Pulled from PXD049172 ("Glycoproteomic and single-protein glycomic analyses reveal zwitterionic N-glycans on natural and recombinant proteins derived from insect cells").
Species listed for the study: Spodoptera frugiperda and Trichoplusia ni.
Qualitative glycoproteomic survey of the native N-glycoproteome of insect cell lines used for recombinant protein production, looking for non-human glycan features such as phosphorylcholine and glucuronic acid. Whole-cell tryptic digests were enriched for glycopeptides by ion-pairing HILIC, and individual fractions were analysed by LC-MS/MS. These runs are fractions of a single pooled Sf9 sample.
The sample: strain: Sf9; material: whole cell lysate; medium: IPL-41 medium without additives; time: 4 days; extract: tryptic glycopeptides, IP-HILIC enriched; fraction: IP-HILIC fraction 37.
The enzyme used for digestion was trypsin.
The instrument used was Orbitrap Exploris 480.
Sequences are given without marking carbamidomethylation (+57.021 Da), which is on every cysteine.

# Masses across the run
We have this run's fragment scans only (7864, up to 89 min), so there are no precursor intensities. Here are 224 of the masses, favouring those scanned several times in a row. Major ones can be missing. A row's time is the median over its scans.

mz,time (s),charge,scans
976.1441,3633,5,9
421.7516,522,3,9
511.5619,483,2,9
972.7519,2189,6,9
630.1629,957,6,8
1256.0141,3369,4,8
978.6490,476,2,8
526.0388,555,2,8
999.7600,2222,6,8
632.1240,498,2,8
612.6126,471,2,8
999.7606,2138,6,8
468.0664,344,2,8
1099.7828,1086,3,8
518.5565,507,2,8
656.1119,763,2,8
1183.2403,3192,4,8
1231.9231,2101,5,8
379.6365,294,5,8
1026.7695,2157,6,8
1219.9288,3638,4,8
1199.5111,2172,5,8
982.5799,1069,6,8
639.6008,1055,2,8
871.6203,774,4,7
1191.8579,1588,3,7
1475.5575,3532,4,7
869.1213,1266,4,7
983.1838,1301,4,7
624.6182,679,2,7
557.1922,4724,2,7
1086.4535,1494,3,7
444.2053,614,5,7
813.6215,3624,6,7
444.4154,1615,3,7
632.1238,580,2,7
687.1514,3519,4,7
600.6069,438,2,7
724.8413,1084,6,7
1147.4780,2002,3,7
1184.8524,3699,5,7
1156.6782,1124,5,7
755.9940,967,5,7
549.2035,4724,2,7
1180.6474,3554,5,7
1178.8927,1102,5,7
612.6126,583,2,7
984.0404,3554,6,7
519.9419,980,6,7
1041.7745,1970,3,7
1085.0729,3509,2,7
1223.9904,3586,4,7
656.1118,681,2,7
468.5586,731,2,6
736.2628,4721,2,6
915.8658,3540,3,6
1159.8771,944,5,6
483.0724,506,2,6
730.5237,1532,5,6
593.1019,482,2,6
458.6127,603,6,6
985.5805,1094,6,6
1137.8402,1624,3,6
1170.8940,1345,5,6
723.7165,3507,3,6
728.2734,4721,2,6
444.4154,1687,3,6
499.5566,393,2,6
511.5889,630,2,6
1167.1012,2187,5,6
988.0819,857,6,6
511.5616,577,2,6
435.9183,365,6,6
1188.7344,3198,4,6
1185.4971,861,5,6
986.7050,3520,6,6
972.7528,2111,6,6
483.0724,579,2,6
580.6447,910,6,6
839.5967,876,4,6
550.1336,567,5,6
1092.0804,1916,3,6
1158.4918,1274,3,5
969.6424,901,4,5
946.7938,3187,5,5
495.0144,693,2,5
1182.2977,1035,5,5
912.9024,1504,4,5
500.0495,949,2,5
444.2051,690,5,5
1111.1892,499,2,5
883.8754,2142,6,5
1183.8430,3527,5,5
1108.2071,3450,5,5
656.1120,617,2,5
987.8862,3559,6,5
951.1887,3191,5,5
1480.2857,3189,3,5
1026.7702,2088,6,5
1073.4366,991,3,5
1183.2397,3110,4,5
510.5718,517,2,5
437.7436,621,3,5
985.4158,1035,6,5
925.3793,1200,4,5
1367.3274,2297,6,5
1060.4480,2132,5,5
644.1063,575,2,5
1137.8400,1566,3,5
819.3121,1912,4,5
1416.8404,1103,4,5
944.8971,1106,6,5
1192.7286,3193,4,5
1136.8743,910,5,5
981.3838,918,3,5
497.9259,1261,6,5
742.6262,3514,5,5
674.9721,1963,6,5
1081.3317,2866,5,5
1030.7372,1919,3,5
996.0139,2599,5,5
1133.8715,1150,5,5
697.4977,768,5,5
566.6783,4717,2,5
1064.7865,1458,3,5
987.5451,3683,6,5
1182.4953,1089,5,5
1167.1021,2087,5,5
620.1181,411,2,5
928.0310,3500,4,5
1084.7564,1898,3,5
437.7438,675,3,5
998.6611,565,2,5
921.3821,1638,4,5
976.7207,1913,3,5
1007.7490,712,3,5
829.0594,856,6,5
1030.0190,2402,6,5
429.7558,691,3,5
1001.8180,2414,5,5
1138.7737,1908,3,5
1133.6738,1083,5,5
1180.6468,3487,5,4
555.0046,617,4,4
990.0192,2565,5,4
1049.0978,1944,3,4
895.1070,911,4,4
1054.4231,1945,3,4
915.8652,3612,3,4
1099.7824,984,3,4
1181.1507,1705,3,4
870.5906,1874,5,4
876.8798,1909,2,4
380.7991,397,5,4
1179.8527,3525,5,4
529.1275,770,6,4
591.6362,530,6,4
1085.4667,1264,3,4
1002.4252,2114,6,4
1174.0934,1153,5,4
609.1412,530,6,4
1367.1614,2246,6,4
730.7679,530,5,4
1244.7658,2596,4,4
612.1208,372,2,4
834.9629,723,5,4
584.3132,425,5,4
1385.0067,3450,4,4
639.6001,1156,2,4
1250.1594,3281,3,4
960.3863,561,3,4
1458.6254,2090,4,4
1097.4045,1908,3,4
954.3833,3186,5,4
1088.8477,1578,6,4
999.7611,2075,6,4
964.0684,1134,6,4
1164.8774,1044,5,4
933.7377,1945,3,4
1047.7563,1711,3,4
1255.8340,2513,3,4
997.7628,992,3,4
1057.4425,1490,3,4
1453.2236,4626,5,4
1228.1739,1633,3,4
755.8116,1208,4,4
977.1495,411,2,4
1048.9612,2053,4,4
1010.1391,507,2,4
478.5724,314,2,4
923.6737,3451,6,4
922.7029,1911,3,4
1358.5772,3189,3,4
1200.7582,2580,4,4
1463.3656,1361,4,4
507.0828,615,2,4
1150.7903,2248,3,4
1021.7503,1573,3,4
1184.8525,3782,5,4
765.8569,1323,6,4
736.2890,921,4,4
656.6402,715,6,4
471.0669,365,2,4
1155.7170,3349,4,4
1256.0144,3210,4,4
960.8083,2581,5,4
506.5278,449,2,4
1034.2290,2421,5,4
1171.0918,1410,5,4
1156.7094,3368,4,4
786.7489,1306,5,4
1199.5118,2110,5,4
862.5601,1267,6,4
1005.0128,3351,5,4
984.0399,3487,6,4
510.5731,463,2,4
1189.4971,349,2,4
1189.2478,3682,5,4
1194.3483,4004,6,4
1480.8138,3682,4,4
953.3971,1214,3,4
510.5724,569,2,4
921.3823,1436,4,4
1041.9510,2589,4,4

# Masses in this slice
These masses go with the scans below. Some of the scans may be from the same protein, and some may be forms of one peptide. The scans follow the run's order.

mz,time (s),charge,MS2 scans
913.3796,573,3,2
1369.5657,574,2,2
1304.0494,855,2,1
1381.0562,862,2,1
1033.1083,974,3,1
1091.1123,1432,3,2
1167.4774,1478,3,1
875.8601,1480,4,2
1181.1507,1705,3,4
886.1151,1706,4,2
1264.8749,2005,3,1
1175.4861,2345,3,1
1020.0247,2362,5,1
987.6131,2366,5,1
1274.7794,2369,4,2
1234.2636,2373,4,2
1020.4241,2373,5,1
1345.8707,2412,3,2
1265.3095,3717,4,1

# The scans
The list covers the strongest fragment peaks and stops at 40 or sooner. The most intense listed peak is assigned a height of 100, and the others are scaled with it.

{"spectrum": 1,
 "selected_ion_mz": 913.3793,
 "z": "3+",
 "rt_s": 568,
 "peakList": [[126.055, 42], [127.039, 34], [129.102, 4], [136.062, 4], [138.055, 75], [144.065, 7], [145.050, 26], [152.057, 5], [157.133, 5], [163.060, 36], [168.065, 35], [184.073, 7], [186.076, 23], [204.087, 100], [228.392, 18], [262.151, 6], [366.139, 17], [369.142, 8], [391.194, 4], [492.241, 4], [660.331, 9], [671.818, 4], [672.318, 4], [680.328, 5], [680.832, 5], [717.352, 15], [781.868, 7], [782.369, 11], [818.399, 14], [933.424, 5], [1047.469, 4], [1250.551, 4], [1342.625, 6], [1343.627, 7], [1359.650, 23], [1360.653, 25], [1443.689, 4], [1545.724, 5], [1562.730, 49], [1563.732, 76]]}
Peptide call: ALQN[Glycan:HexNAc2Hex6]DTGPATESR
Reliability: probable
Other possibilities: nothing close
Protein: Aspartyl/asparaginyl beta-hydroxylase isoform X1 (LOC126911520, A0A9R0DXA3)
Labelled peaks: 138.055 is HexNAc fragment | 144.065 is HexNAc fragment | 157.133 is a2 | 168.065 is HexNAc-2H2O | 186.076 is HexNAc-H2O | 204.087 is HexNAc | 262.151 is y2 | 366.139 is HexHexNAc | 391.194 is y3 | 492.241 is y4 | 660.331 is y6 | 680.328 is Y0++ | 680.832 is Y0++ iso1 | 717.352 is y7 | 781.868 is Y1++ | 782.369 is Y1++ iso1 | 818.399 is y8 | 933.424 is y9 | 1047.469 is y10 | 1359.650 is Y0 | 1360.653 is Y0 iso1 | 1562.730 is Y1 | 1563.732 is Y1 iso1

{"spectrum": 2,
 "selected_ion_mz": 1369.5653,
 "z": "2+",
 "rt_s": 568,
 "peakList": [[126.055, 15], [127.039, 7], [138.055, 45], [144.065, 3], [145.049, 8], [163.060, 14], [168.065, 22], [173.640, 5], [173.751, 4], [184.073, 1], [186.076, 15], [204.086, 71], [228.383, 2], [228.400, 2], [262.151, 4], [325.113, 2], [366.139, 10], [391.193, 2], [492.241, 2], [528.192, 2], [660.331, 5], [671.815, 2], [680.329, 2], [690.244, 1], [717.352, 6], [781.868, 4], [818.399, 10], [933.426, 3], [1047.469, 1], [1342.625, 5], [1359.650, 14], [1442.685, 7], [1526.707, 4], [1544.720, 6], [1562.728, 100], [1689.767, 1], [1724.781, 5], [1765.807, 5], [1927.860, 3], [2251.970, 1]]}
Peptide call: ALQN[Glycan:HexNAc2Hex6]DTGPATESR
Reliability: probable
Other possibilities: nothing close
Protein: Aspartyl/asparaginyl beta-hydroxylase isoform X1 (LOC126911520, A0A9R0DXA3)
Labelled peaks: 138.055 is HexNAc fragment | 144.065 is HexNAc fragment | 168.065 is HexNAc-2H2O | 186.076 is HexNAc-H2O | 204.086 is HexNAc | 262.151 is y2 | 366.139 is HexHexNAc | 391.193 is y3 | 492.241 is y4 | 528.192 is Hex2HexNAc | 660.331 is y6 | 680.329 is Y0++ | 717.352 is y7 | 781.868 is Y1++ | 818.399 is y8 | 933.426 is y9 | 1047.469 is y10 | 1359.650 is Y0 | 1562.728 is Y1 | 1765.807 is Y2 | 1927.860 is Y3 | 2251.970 is Y5

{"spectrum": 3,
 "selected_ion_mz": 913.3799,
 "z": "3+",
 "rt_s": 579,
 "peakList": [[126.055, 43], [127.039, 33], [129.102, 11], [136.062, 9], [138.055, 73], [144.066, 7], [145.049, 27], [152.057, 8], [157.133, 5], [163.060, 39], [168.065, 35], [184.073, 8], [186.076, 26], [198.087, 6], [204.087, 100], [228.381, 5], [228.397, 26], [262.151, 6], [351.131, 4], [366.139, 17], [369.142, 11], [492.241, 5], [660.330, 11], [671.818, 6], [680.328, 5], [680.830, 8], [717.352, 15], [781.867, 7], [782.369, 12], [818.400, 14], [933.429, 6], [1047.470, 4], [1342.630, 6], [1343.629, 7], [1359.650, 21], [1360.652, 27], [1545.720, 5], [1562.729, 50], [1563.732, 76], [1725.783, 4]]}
Peptide call: ALQN[Glycan:HexNAc2Hex6]DTGPATESR
Reliability: probable
Other possibilities: nothing close
Protein: Aspartyl/asparaginyl beta-hydroxylase isoform X1 (LOC126911520, A0A9R0DXA3)
Labelled peaks: 138.055 is HexNAc fragment | 144.066 is HexNAc fragment | 157.133 is a2 | 168.065 is HexNAc-2H2O | 186.076 is HexNAc-H2O | 204.087 is HexNAc | 262.151 is y2 | 366.139 is HexHexNAc | 492.241 is y4 | 660.330 is y6 | 680.328 is Y0++ | 680.830 is Y0++ iso1 | 717.352 is y7 | 781.867 is Y1++ | 782.369 is Y1++ iso1 | 818.400 is y8 | 933.429 is y9 | 1047.470 is y10 | 1359.650 is Y0 | 1360.652 is Y0 iso1 | 1562.729 is Y1 | 1563.732 is Y1 iso1

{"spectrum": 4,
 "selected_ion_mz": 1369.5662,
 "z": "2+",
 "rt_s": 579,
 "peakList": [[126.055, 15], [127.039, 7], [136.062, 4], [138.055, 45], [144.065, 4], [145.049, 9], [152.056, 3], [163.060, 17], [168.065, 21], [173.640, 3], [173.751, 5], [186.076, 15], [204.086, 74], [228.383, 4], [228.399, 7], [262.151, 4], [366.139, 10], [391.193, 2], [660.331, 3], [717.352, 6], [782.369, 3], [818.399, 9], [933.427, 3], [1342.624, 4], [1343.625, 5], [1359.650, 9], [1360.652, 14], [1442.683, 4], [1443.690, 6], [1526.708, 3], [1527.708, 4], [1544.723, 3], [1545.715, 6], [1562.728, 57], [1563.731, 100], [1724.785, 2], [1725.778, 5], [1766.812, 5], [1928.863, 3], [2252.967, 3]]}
Peptide call: ALQN[Glycan:HexNAc2Hex6]DTGPATESR
Reliability: probable
Other possibilities: nothing close
Protein: Aspartyl/asparaginyl beta-hydroxylase isoform X1 (LOC126911520, A0A9R0DXA3)
Labelled peaks: 138.055 is HexNAc fragment | 144.065 is HexNAc fragment | 168.065 is HexNAc-2H2O | 186.076 is HexNAc-H2O | 204.086 is HexNAc | 262.151 is y2 | 366.139 is HexHexNAc | 391.193 is y3 | 660.331 is y6 | 717.352 is y7 | 818.399 is y8 | 933.427 is y9 | 1359.650 is Y0 | 1360.652 is Y0 iso1 | 1562.728 is Y1 | 1563.731 is Y1 iso1

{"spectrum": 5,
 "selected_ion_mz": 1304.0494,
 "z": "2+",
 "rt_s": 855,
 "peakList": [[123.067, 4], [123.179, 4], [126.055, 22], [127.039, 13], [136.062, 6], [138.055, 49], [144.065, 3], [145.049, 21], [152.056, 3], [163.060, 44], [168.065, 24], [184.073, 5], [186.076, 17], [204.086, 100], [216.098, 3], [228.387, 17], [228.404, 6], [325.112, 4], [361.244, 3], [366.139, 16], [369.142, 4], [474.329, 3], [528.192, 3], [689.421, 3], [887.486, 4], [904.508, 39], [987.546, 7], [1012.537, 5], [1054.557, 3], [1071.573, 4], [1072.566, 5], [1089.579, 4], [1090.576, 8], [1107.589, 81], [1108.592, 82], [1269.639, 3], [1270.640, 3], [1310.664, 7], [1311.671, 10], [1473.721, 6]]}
Peptide call: N[Glycan:HexNAc2Hex8]TSQLTLK
Reliability: probable
Other possibilities: nothing close
Protein: alpha-1,2-Mannosidase (LOC118277199, A0A9R0DGD9)
Labelled peaks: 138.055 is HexNAc fragment | 144.065 is HexNAc fragment | 168.065 is HexNAc-2H2O | 186.076 is HexNAc-H2O | 204.086 is HexNAc | 216.098 is b2 | 361.244 is y3 | 366.139 is HexHexNAc | 474.329 is y4 | 528.192 is Hex2HexNAc | 689.421 is y6 | 904.508 is Y0 | 1107.589 is Y1 | 1108.592 is Y1 iso1 | 1310.664 is Y2 | 1311.671 is Y2 iso1

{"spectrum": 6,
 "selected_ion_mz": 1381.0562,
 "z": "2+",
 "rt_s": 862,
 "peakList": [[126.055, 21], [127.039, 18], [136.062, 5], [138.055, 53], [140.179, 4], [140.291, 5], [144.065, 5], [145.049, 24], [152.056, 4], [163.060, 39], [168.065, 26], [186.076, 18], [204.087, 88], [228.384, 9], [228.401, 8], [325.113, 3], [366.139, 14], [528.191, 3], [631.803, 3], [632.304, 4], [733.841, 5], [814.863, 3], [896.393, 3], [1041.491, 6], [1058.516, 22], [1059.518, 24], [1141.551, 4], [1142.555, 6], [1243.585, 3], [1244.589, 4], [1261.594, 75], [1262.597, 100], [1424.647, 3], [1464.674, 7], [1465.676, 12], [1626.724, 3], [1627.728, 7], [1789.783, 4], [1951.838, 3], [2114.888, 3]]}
Peptide call: unknown

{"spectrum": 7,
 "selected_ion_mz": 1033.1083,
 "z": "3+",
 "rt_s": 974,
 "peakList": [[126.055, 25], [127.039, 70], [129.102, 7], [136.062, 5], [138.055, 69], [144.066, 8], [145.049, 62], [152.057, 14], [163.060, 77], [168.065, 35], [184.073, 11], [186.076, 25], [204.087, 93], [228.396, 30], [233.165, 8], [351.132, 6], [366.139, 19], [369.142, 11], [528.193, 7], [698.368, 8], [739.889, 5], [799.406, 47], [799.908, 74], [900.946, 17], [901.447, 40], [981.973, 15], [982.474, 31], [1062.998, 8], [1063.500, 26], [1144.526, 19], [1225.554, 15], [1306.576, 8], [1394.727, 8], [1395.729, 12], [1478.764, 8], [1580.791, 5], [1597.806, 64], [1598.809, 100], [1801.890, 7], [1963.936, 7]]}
Peptide call: unassigned

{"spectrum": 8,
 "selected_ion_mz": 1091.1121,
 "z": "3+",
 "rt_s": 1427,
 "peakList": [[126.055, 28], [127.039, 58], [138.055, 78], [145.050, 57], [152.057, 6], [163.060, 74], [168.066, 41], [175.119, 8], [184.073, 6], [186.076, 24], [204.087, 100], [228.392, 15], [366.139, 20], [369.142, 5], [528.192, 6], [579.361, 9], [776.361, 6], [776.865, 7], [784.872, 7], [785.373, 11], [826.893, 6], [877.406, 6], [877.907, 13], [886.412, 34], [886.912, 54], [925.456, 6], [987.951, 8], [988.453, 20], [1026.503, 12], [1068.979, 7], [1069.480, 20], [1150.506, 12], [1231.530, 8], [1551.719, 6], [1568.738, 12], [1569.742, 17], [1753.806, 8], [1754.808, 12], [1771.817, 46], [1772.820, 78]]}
Peptide call: EGEN[Glycan:HexNAc2Hex8]ITCADYIKR
Reliability: probable
Other possibilities: nothing close
Protein: Cell cycle control protein 50A isoform X1 (LOC126910605, A0A9R0DT61)
Labelled peaks: 138.055 is HexNAc fragment | 168.066 is HexNAc-2H2O | 175.119 is y1 | 186.076 is HexNAc-H2O | 204.087 is HexNAc | 366.139 is HexHexNAc | 528.192 is Hex2HexNAc | 579.361 is y4 | 784.872 is Y0++ | 785.373 is Y0++ iso1 | 886.412 is Y1++ | 886.912 is Y1++ iso1 | 925.456 is y7 | 987.951 is Y2++ | 988.453 is Y2++ iso1 | 1026.503 is y8 | 1068.979 is Y3++ | 1568.738 is Y0 | 1569.742 is Y0 iso1 | 1771.817 is Y1 | 1772.820 is Y1 iso1

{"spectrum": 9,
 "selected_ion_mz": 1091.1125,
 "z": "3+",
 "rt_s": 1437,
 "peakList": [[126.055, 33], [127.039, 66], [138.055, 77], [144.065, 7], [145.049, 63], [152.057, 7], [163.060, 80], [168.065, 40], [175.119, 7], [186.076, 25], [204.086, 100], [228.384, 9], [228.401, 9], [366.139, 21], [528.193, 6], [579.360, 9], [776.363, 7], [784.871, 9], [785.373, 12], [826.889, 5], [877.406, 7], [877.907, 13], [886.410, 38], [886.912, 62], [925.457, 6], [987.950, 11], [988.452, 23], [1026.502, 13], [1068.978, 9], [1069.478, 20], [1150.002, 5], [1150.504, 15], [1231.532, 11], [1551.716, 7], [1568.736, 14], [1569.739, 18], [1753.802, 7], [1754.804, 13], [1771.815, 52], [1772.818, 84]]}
Peptide call: EGEN[Glycan:HexNAc2Hex8]ITCADYIKR
Reliability: probable
Other possibilities: nothing close
Protein: Cell cycle control protein 50A isoform X1 (LOC126910605, A0A9R0DT61)
Labelled peaks: 138.055 is HexNAc fragment | 144.065 is HexNAc fragment | 168.065 is HexNAc-2H2O | 175.119 is y1 | 186.076 is HexNAc-H2O | 204.086 is HexNAc | 366.139 is HexHexNAc | 528.193 is Hex2HexNAc | 579.360 is y4 | 784.871 is Y0++ | 785.373 is Y0++ iso1 | 886.410 is Y1++ | 886.912 is Y1++ iso1 | 925.457 is y7 | 987.950 is Y2++ | 988.452 is Y2++ iso1 | 1026.502 is y8 | 1068.978 is Y3++ | 1069.478 is Y3++ iso1 | 1150.002 is Y4++ | 1568.736 is Y0 | 1569.739 is Y0 iso1 | 1771.815 is Y1 | 1772.818 is Y1 iso1

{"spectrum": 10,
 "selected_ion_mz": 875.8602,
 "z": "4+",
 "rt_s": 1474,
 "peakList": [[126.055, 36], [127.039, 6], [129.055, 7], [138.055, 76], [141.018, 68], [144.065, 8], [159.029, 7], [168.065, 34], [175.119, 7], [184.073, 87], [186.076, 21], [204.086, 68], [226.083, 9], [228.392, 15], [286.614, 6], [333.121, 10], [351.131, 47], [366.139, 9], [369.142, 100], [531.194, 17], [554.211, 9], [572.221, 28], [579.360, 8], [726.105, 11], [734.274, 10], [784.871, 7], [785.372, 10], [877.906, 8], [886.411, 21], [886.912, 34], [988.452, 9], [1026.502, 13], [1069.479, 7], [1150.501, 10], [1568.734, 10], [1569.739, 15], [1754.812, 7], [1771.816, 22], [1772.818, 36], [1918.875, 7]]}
Peptide call: EGEN[Glycan:HexNAc4Hex6Fuc1]ITCADYIKR at M+1
Reliability: probable
Other possibilities: nothing close
Protein: Cell cycle control protein 50A isoform X1 (LOC126910605, A0A9R0DT61)
Labelled peaks: 138.055 is HexNAc fragment | 144.065 is HexNAc fragment | 168.065 is HexNAc-2H2O | 175.119 is y1 | 186.076 is HexNAc-H2O | 204.086 is HexNAc | 333.121 is TCA internal | 366.139 is HexHexNAc | 579.360 is y4 | 784.871 is Y0++ | 785.372 is Y0++ iso1 | 886.411 is Y1++ | 886.912 is Y1++ iso1 | 1026.502 is y8 | 1568.734 is Y0 | 1569.739 is Y0 iso1 | 1771.816 is Y1 | 1772.818 is Y1 iso1

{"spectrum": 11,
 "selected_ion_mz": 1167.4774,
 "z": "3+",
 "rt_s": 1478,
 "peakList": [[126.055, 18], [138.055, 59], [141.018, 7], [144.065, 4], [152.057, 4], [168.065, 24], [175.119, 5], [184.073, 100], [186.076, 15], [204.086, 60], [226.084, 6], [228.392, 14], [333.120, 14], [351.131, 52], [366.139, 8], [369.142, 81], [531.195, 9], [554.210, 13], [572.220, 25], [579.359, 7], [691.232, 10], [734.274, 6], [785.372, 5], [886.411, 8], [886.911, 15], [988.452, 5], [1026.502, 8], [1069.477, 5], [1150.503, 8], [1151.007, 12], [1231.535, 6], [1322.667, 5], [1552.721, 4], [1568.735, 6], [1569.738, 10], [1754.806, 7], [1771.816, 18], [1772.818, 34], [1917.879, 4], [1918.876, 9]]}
Peptide call: EGEN[Glycan:HexNAc4Hex6Fuc1]ITCADYIKR at M+1
Reliability: probable
Other possibilities: nothing close
Protein: Cell cycle control protein 50A isoform X1 (LOC126910605, A0A9R0DT61)
Labelled peaks: 138.055 is HexNAc fragment | 144.065 is HexNAc fragment | 168.065 is HexNAc-2H2O | 175.119 is y1 | 186.076 is HexNAc-H2O | 204.086 is HexNAc | 333.120 is TCA internal | 366.139 is HexHexNAc | 579.359 is y4 | 886.411 is Y1++ | 886.911 is Y1++ iso1 | 1026.502 is y8 | 1568.735 is Y0 | 1569.738 is Y0 iso1 | 1771.816 is Y1 | 1772.818 is Y1 iso1 | 1917.879 is Y1+Fuc | 1918.876 is Y1+Fuc iso1

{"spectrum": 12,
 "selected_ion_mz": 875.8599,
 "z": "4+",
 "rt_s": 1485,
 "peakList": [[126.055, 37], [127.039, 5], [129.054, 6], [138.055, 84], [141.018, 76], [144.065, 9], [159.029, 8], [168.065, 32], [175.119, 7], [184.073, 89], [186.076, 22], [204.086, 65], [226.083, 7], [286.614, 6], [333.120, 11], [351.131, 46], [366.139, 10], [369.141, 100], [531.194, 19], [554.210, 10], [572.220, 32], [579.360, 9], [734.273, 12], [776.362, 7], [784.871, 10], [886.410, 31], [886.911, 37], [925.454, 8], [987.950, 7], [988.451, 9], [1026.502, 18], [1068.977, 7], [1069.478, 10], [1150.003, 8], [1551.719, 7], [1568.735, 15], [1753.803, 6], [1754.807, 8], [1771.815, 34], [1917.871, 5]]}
Peptide call: EGEN[Glycan:HexNAc4Hex6Fuc1]ITCADYIKR at M+1
Reliability: probable
Other possibilities: nothing close
Protein: Cell cycle control protein 50A isoform X1 (LOC126910605, A0A9R0DT61)
Labelled peaks: 138.055 is HexNAc fragment | 144.065 is HexNAc fragment | 168.065 is HexNAc-2H2O | 175.119 is y1 | 186.076 is HexNAc-H2O | 204.086 is HexNAc | 333.120 is TCA internal | 366.139 is HexHexNAc | 579.360 is y4 | 784.871 is Y0++ | 886.410 is Y1++ | 886.911 is Y1++ iso1 | 925.454 is y7 | 987.950 is Y2++ | 988.451 is Y2++ iso1 | 1026.502 is y8 | 1068.977 is Y3++ | 1069.478 is Y3++ iso1 | 1150.003 is Y4++ | 1568.735 is Y0 | 1771.815 is Y1 | 1917.871 is Y1+Fuc

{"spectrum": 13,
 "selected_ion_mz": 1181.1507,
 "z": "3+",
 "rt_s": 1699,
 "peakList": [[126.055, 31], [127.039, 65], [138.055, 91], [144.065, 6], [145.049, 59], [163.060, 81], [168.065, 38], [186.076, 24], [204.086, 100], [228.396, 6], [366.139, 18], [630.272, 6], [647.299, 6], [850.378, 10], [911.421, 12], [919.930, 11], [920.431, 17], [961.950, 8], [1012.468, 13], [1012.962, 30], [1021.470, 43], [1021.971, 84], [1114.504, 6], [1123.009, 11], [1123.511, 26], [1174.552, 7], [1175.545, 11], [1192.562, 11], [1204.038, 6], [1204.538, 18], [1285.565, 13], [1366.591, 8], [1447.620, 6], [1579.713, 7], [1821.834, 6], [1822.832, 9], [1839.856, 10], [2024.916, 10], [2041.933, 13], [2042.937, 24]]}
Peptide call: unknown

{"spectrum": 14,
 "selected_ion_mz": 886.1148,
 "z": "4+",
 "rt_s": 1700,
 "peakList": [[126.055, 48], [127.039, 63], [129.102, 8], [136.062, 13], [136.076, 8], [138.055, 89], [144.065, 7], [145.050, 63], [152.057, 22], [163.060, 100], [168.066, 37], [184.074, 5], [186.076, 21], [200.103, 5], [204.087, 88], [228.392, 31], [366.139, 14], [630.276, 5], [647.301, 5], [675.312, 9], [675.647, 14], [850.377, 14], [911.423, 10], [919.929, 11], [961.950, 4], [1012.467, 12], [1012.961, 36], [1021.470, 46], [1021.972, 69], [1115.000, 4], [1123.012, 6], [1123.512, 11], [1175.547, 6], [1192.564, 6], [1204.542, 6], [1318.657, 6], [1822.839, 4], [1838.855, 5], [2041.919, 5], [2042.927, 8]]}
Peptide call: no peptide assigned

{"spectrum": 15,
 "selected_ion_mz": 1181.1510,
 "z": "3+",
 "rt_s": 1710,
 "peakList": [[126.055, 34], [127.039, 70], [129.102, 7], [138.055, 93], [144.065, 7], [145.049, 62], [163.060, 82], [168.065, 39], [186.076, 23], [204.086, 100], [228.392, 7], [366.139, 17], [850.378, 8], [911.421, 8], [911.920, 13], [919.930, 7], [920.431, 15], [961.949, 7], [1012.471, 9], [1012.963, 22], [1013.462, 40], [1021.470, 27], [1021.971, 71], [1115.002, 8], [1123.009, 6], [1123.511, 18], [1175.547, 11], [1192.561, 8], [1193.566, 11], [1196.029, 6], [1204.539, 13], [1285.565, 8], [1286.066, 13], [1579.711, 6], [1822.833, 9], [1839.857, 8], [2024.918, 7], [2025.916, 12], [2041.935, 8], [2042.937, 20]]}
Peptide call: not identified

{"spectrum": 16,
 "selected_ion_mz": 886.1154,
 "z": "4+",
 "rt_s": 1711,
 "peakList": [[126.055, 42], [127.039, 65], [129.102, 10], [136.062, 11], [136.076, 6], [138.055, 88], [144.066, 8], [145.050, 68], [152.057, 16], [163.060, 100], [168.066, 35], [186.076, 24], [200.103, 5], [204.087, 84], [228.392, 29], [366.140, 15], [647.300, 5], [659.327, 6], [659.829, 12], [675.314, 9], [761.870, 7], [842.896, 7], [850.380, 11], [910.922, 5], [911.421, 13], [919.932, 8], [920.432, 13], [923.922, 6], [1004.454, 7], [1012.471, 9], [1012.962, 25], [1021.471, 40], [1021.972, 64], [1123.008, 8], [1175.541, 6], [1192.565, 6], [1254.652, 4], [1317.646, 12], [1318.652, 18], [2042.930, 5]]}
Peptide call: unassigned

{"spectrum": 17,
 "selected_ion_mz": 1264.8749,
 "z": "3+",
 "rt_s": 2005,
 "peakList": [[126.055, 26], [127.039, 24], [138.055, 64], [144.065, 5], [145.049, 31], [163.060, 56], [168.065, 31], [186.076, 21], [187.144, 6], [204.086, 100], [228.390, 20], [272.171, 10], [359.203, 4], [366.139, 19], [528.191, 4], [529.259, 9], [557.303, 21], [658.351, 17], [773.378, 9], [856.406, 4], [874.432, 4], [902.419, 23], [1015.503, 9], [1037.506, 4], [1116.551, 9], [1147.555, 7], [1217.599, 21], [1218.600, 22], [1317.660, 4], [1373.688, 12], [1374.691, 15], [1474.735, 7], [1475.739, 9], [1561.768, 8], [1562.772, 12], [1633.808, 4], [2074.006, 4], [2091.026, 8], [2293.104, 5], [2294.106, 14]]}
Peptide call: unknown

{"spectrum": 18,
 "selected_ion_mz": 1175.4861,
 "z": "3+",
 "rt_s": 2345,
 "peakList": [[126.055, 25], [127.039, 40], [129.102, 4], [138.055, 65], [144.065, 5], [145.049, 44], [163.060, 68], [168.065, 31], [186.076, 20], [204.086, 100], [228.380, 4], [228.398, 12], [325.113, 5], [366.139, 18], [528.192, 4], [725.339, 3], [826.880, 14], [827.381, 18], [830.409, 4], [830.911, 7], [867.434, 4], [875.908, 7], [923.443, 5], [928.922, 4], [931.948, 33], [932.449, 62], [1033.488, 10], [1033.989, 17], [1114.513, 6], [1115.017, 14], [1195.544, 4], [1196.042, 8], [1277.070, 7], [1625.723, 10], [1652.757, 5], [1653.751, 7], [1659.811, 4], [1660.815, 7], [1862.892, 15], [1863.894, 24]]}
Peptide call: unidentified

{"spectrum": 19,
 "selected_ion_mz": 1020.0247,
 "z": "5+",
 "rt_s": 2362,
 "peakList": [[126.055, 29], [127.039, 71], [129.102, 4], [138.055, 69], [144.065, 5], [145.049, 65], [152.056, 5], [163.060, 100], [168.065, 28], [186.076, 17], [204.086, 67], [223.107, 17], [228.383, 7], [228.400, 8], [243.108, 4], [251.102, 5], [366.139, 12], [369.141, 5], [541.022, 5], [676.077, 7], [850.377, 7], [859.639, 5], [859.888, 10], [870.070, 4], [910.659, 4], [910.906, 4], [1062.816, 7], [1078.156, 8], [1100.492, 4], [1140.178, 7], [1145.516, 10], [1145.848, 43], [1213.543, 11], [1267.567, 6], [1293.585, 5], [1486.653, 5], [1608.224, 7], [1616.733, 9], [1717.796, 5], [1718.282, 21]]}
Peptide call: unassigned

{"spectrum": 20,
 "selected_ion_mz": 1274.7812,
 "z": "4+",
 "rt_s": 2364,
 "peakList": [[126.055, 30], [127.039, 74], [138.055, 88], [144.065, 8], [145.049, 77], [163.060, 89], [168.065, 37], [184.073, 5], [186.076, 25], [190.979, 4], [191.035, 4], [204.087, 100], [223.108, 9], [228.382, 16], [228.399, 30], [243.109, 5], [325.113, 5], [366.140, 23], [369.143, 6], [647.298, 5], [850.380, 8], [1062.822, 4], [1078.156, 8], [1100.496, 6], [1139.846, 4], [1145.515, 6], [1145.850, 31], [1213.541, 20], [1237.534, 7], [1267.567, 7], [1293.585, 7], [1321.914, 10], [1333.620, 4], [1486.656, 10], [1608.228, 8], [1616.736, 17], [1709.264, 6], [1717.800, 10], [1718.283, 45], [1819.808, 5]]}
Peptide call: not identified

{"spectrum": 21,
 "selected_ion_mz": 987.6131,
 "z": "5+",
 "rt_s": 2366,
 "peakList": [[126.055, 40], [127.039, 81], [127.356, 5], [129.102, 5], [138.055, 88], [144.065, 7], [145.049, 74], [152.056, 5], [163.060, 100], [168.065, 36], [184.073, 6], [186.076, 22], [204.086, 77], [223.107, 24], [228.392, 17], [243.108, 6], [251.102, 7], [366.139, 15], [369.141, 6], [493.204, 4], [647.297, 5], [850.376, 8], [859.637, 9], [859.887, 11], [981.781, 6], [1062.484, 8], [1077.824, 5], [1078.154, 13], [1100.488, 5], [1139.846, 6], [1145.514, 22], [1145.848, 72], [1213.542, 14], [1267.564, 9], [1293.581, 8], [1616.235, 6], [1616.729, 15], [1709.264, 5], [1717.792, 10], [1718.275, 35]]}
Peptide call: none found

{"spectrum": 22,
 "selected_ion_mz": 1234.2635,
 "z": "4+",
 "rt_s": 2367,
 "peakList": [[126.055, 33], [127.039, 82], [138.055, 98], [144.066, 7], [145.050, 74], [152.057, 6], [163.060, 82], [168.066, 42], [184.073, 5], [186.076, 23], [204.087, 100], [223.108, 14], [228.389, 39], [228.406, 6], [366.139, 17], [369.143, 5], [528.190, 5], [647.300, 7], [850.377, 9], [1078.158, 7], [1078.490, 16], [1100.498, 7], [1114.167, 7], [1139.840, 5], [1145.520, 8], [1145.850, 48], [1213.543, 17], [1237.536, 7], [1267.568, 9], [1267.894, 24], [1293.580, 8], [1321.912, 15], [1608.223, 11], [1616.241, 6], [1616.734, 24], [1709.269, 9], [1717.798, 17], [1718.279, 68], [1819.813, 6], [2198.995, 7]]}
Peptide call: no confident match

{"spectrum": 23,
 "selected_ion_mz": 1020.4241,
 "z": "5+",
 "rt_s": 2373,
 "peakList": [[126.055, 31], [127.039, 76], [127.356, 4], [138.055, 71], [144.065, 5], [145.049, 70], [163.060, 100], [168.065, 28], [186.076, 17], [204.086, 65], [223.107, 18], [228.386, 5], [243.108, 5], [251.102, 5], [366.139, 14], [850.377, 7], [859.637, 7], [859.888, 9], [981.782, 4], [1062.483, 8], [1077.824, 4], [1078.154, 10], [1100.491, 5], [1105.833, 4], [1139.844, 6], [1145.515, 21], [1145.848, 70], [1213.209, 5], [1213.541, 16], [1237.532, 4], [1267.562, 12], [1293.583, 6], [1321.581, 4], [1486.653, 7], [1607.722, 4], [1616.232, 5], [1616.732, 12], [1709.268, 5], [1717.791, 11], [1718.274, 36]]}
Peptide call: no confident match

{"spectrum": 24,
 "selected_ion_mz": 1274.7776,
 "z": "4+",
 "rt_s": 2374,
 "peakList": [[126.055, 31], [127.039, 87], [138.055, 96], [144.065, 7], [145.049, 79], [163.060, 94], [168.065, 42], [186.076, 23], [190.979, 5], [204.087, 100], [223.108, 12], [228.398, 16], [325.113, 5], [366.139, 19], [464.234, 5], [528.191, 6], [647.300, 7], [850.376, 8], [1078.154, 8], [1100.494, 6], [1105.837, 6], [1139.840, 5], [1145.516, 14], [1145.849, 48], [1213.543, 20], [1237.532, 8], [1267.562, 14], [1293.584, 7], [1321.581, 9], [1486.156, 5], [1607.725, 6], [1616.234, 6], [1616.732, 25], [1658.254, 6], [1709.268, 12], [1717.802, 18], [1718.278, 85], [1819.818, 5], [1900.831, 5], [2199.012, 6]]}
Peptide call: no reliable match

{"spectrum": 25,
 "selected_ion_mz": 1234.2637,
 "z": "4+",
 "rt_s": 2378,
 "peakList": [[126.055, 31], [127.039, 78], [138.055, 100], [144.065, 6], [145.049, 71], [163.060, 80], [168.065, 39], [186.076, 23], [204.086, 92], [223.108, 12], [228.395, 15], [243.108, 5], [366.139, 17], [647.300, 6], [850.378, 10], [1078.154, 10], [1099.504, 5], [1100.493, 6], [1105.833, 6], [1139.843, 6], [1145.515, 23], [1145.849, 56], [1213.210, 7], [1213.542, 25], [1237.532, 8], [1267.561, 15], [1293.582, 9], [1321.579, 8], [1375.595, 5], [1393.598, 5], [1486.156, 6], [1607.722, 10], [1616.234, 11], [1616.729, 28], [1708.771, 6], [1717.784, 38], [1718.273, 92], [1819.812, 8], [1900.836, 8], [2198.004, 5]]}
Peptide call: no peptide assigned

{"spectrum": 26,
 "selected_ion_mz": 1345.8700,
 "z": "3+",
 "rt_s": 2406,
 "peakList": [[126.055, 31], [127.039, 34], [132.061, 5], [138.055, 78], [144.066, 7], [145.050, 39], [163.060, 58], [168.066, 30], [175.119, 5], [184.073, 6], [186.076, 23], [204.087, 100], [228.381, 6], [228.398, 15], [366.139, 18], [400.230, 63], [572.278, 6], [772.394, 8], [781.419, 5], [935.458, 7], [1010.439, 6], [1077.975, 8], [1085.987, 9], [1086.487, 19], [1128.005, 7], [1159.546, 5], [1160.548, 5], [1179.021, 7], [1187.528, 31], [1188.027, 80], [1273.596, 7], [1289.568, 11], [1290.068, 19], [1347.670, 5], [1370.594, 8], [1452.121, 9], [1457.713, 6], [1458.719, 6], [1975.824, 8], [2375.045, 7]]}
Peptide call: YN[Glycan:HexNAc2Hex9]SSMMLANSHYSLGDPQR
Reliability: probable
Other possibilities: nothing close
Protein: SFRICE_007681 (SFRICE_007681, A0A2H1V1W5)
Labelled peaks: 138.055 is HexNAc fragment | 144.066 is HexNAc fragment | 168.066 is HexNAc-2H2O | 175.119 is y1 | 186.076 is HexNAc-H2O | 204.087 is HexNAc | 366.139 is HexHexNAc | 400.230 is y3 | 572.278 is y5 | 772.394 is y7 | 935.458 is y8 | 1085.987 is Y0++ | 1086.487 is Y0++ iso1 | 1159.546 is y10 | 1160.548 is y10 iso1 | 1187.528 is Y1++ | 1188.027 is Y1++ iso1 | 1273.596 is y11 | 1457.713 is y13 | 1458.719 is y13 iso1

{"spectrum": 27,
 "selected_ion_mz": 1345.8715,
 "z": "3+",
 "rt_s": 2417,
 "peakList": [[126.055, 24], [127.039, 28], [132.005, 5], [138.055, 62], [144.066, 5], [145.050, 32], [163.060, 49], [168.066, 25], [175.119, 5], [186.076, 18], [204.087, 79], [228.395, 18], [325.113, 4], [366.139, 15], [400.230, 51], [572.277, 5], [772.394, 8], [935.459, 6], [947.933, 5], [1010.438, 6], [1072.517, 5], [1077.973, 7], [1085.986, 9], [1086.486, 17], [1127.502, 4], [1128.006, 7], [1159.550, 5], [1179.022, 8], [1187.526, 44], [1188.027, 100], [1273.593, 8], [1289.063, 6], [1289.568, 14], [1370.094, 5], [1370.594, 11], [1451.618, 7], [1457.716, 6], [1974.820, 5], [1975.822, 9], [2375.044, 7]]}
Peptide call: YN[Glycan:HexNAc2Hex9]SSMMLANSHYSLGDPQR
Reliability: probable
Other possibilities: nothing close
Protein: SFRICE_007681 (SFRICE_007681, A0A2H1V1W5)
Labelled peaks: 138.055 is HexNAc fragment | 144.066 is HexNAc fragment | 168.066 is HexNAc-2H2O | 175.119 is y1 | 186.076 is HexNAc-H2O | 204.087 is HexNAc | 366.139 is HexHexNAc | 400.230 is y3 | 572.277 is y5 | 772.394 is y7 | 935.459 is y8 | 1072.517 is y9 | 1085.986 is Y0++ | 1086.486 is Y0++ iso1 | 1159.550 is y10 | 1187.526 is Y1++ | 1188.027 is Y1++ iso1 | 1273.593 is y11 | 1289.063 is Y2++ | 1289.568 is Y2++ iso1 | 1370.094 is Y3++ | 1370.594 is Y3++ iso1 | 1457.716 is y13

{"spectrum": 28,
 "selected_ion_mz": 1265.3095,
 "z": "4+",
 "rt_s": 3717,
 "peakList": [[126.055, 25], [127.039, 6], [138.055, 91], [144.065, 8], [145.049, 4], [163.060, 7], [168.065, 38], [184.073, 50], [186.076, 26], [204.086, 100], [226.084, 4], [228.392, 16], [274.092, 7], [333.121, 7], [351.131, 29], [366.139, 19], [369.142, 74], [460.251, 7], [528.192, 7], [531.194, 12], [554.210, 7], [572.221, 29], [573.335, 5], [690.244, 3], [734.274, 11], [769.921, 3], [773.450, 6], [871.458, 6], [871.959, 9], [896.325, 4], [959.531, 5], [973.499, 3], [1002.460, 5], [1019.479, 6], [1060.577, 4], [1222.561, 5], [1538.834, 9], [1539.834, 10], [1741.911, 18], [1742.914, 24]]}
Peptide call: none found

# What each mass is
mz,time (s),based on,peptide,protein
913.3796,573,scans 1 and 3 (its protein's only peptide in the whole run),ALQN[Glycan:HexNAc2Hex6]DTGPATESR,Aspartyl/asparaginyl beta-hydroxylase isoform X1 (A0A9R0DXA3) (rests on one peptide)
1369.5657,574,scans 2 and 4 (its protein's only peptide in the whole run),ALQN[Glycan:HexNAc2Hex6]DTGPATESR,Aspartyl/asparaginyl beta-hydroxylase isoform X1 (A0A9R0DXA3) (rests on one peptide)
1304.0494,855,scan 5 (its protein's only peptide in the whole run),N[Glycan:HexNAc2Hex8]TSQLTLK,"alpha-1,2-Mannosidase (A0A9R0DGD9) (rests on one peptide)"
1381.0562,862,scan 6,not assigned,-
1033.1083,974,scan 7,not assigned,-
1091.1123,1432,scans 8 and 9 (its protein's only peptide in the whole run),EGEN[Glycan:HexNAc2Hex8]ITCADYIKR,Cell cycle control protein 50A isoform X1 (A0A9R0DT61) (rests on one peptide)
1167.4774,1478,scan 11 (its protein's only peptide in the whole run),EGEN[Glycan:HexNAc4Hex6Fuc1]ITCADYIKR at M+1,Cell cycle control protein 50A isoform X1 (A0A9R0DT61) (rests on one peptide)
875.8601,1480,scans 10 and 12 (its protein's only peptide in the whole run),EGEN[Glycan:HexNAc4Hex6Fuc1]ITCADYIKR at M+1,Cell cycle control protein 50A isoform X1 (A0A9R0DT61) (rests on one peptide)
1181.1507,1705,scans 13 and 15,not assigned,-
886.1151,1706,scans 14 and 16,not assigned,-
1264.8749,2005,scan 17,not assigned,-
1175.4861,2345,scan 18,not assigned,-
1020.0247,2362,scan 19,not assigned,-
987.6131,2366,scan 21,not assigned,-
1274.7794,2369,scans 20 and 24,not assigned,-
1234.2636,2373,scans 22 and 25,not assigned,-
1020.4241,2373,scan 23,not assigned,-
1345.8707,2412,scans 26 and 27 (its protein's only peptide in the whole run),YN[Glycan:HexNAc2Hex9]SSMMLANSHYSLGDPQR,SFRICE_007681 (A0A2H1V1W5) (rests on one peptide)
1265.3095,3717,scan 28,not assigned,-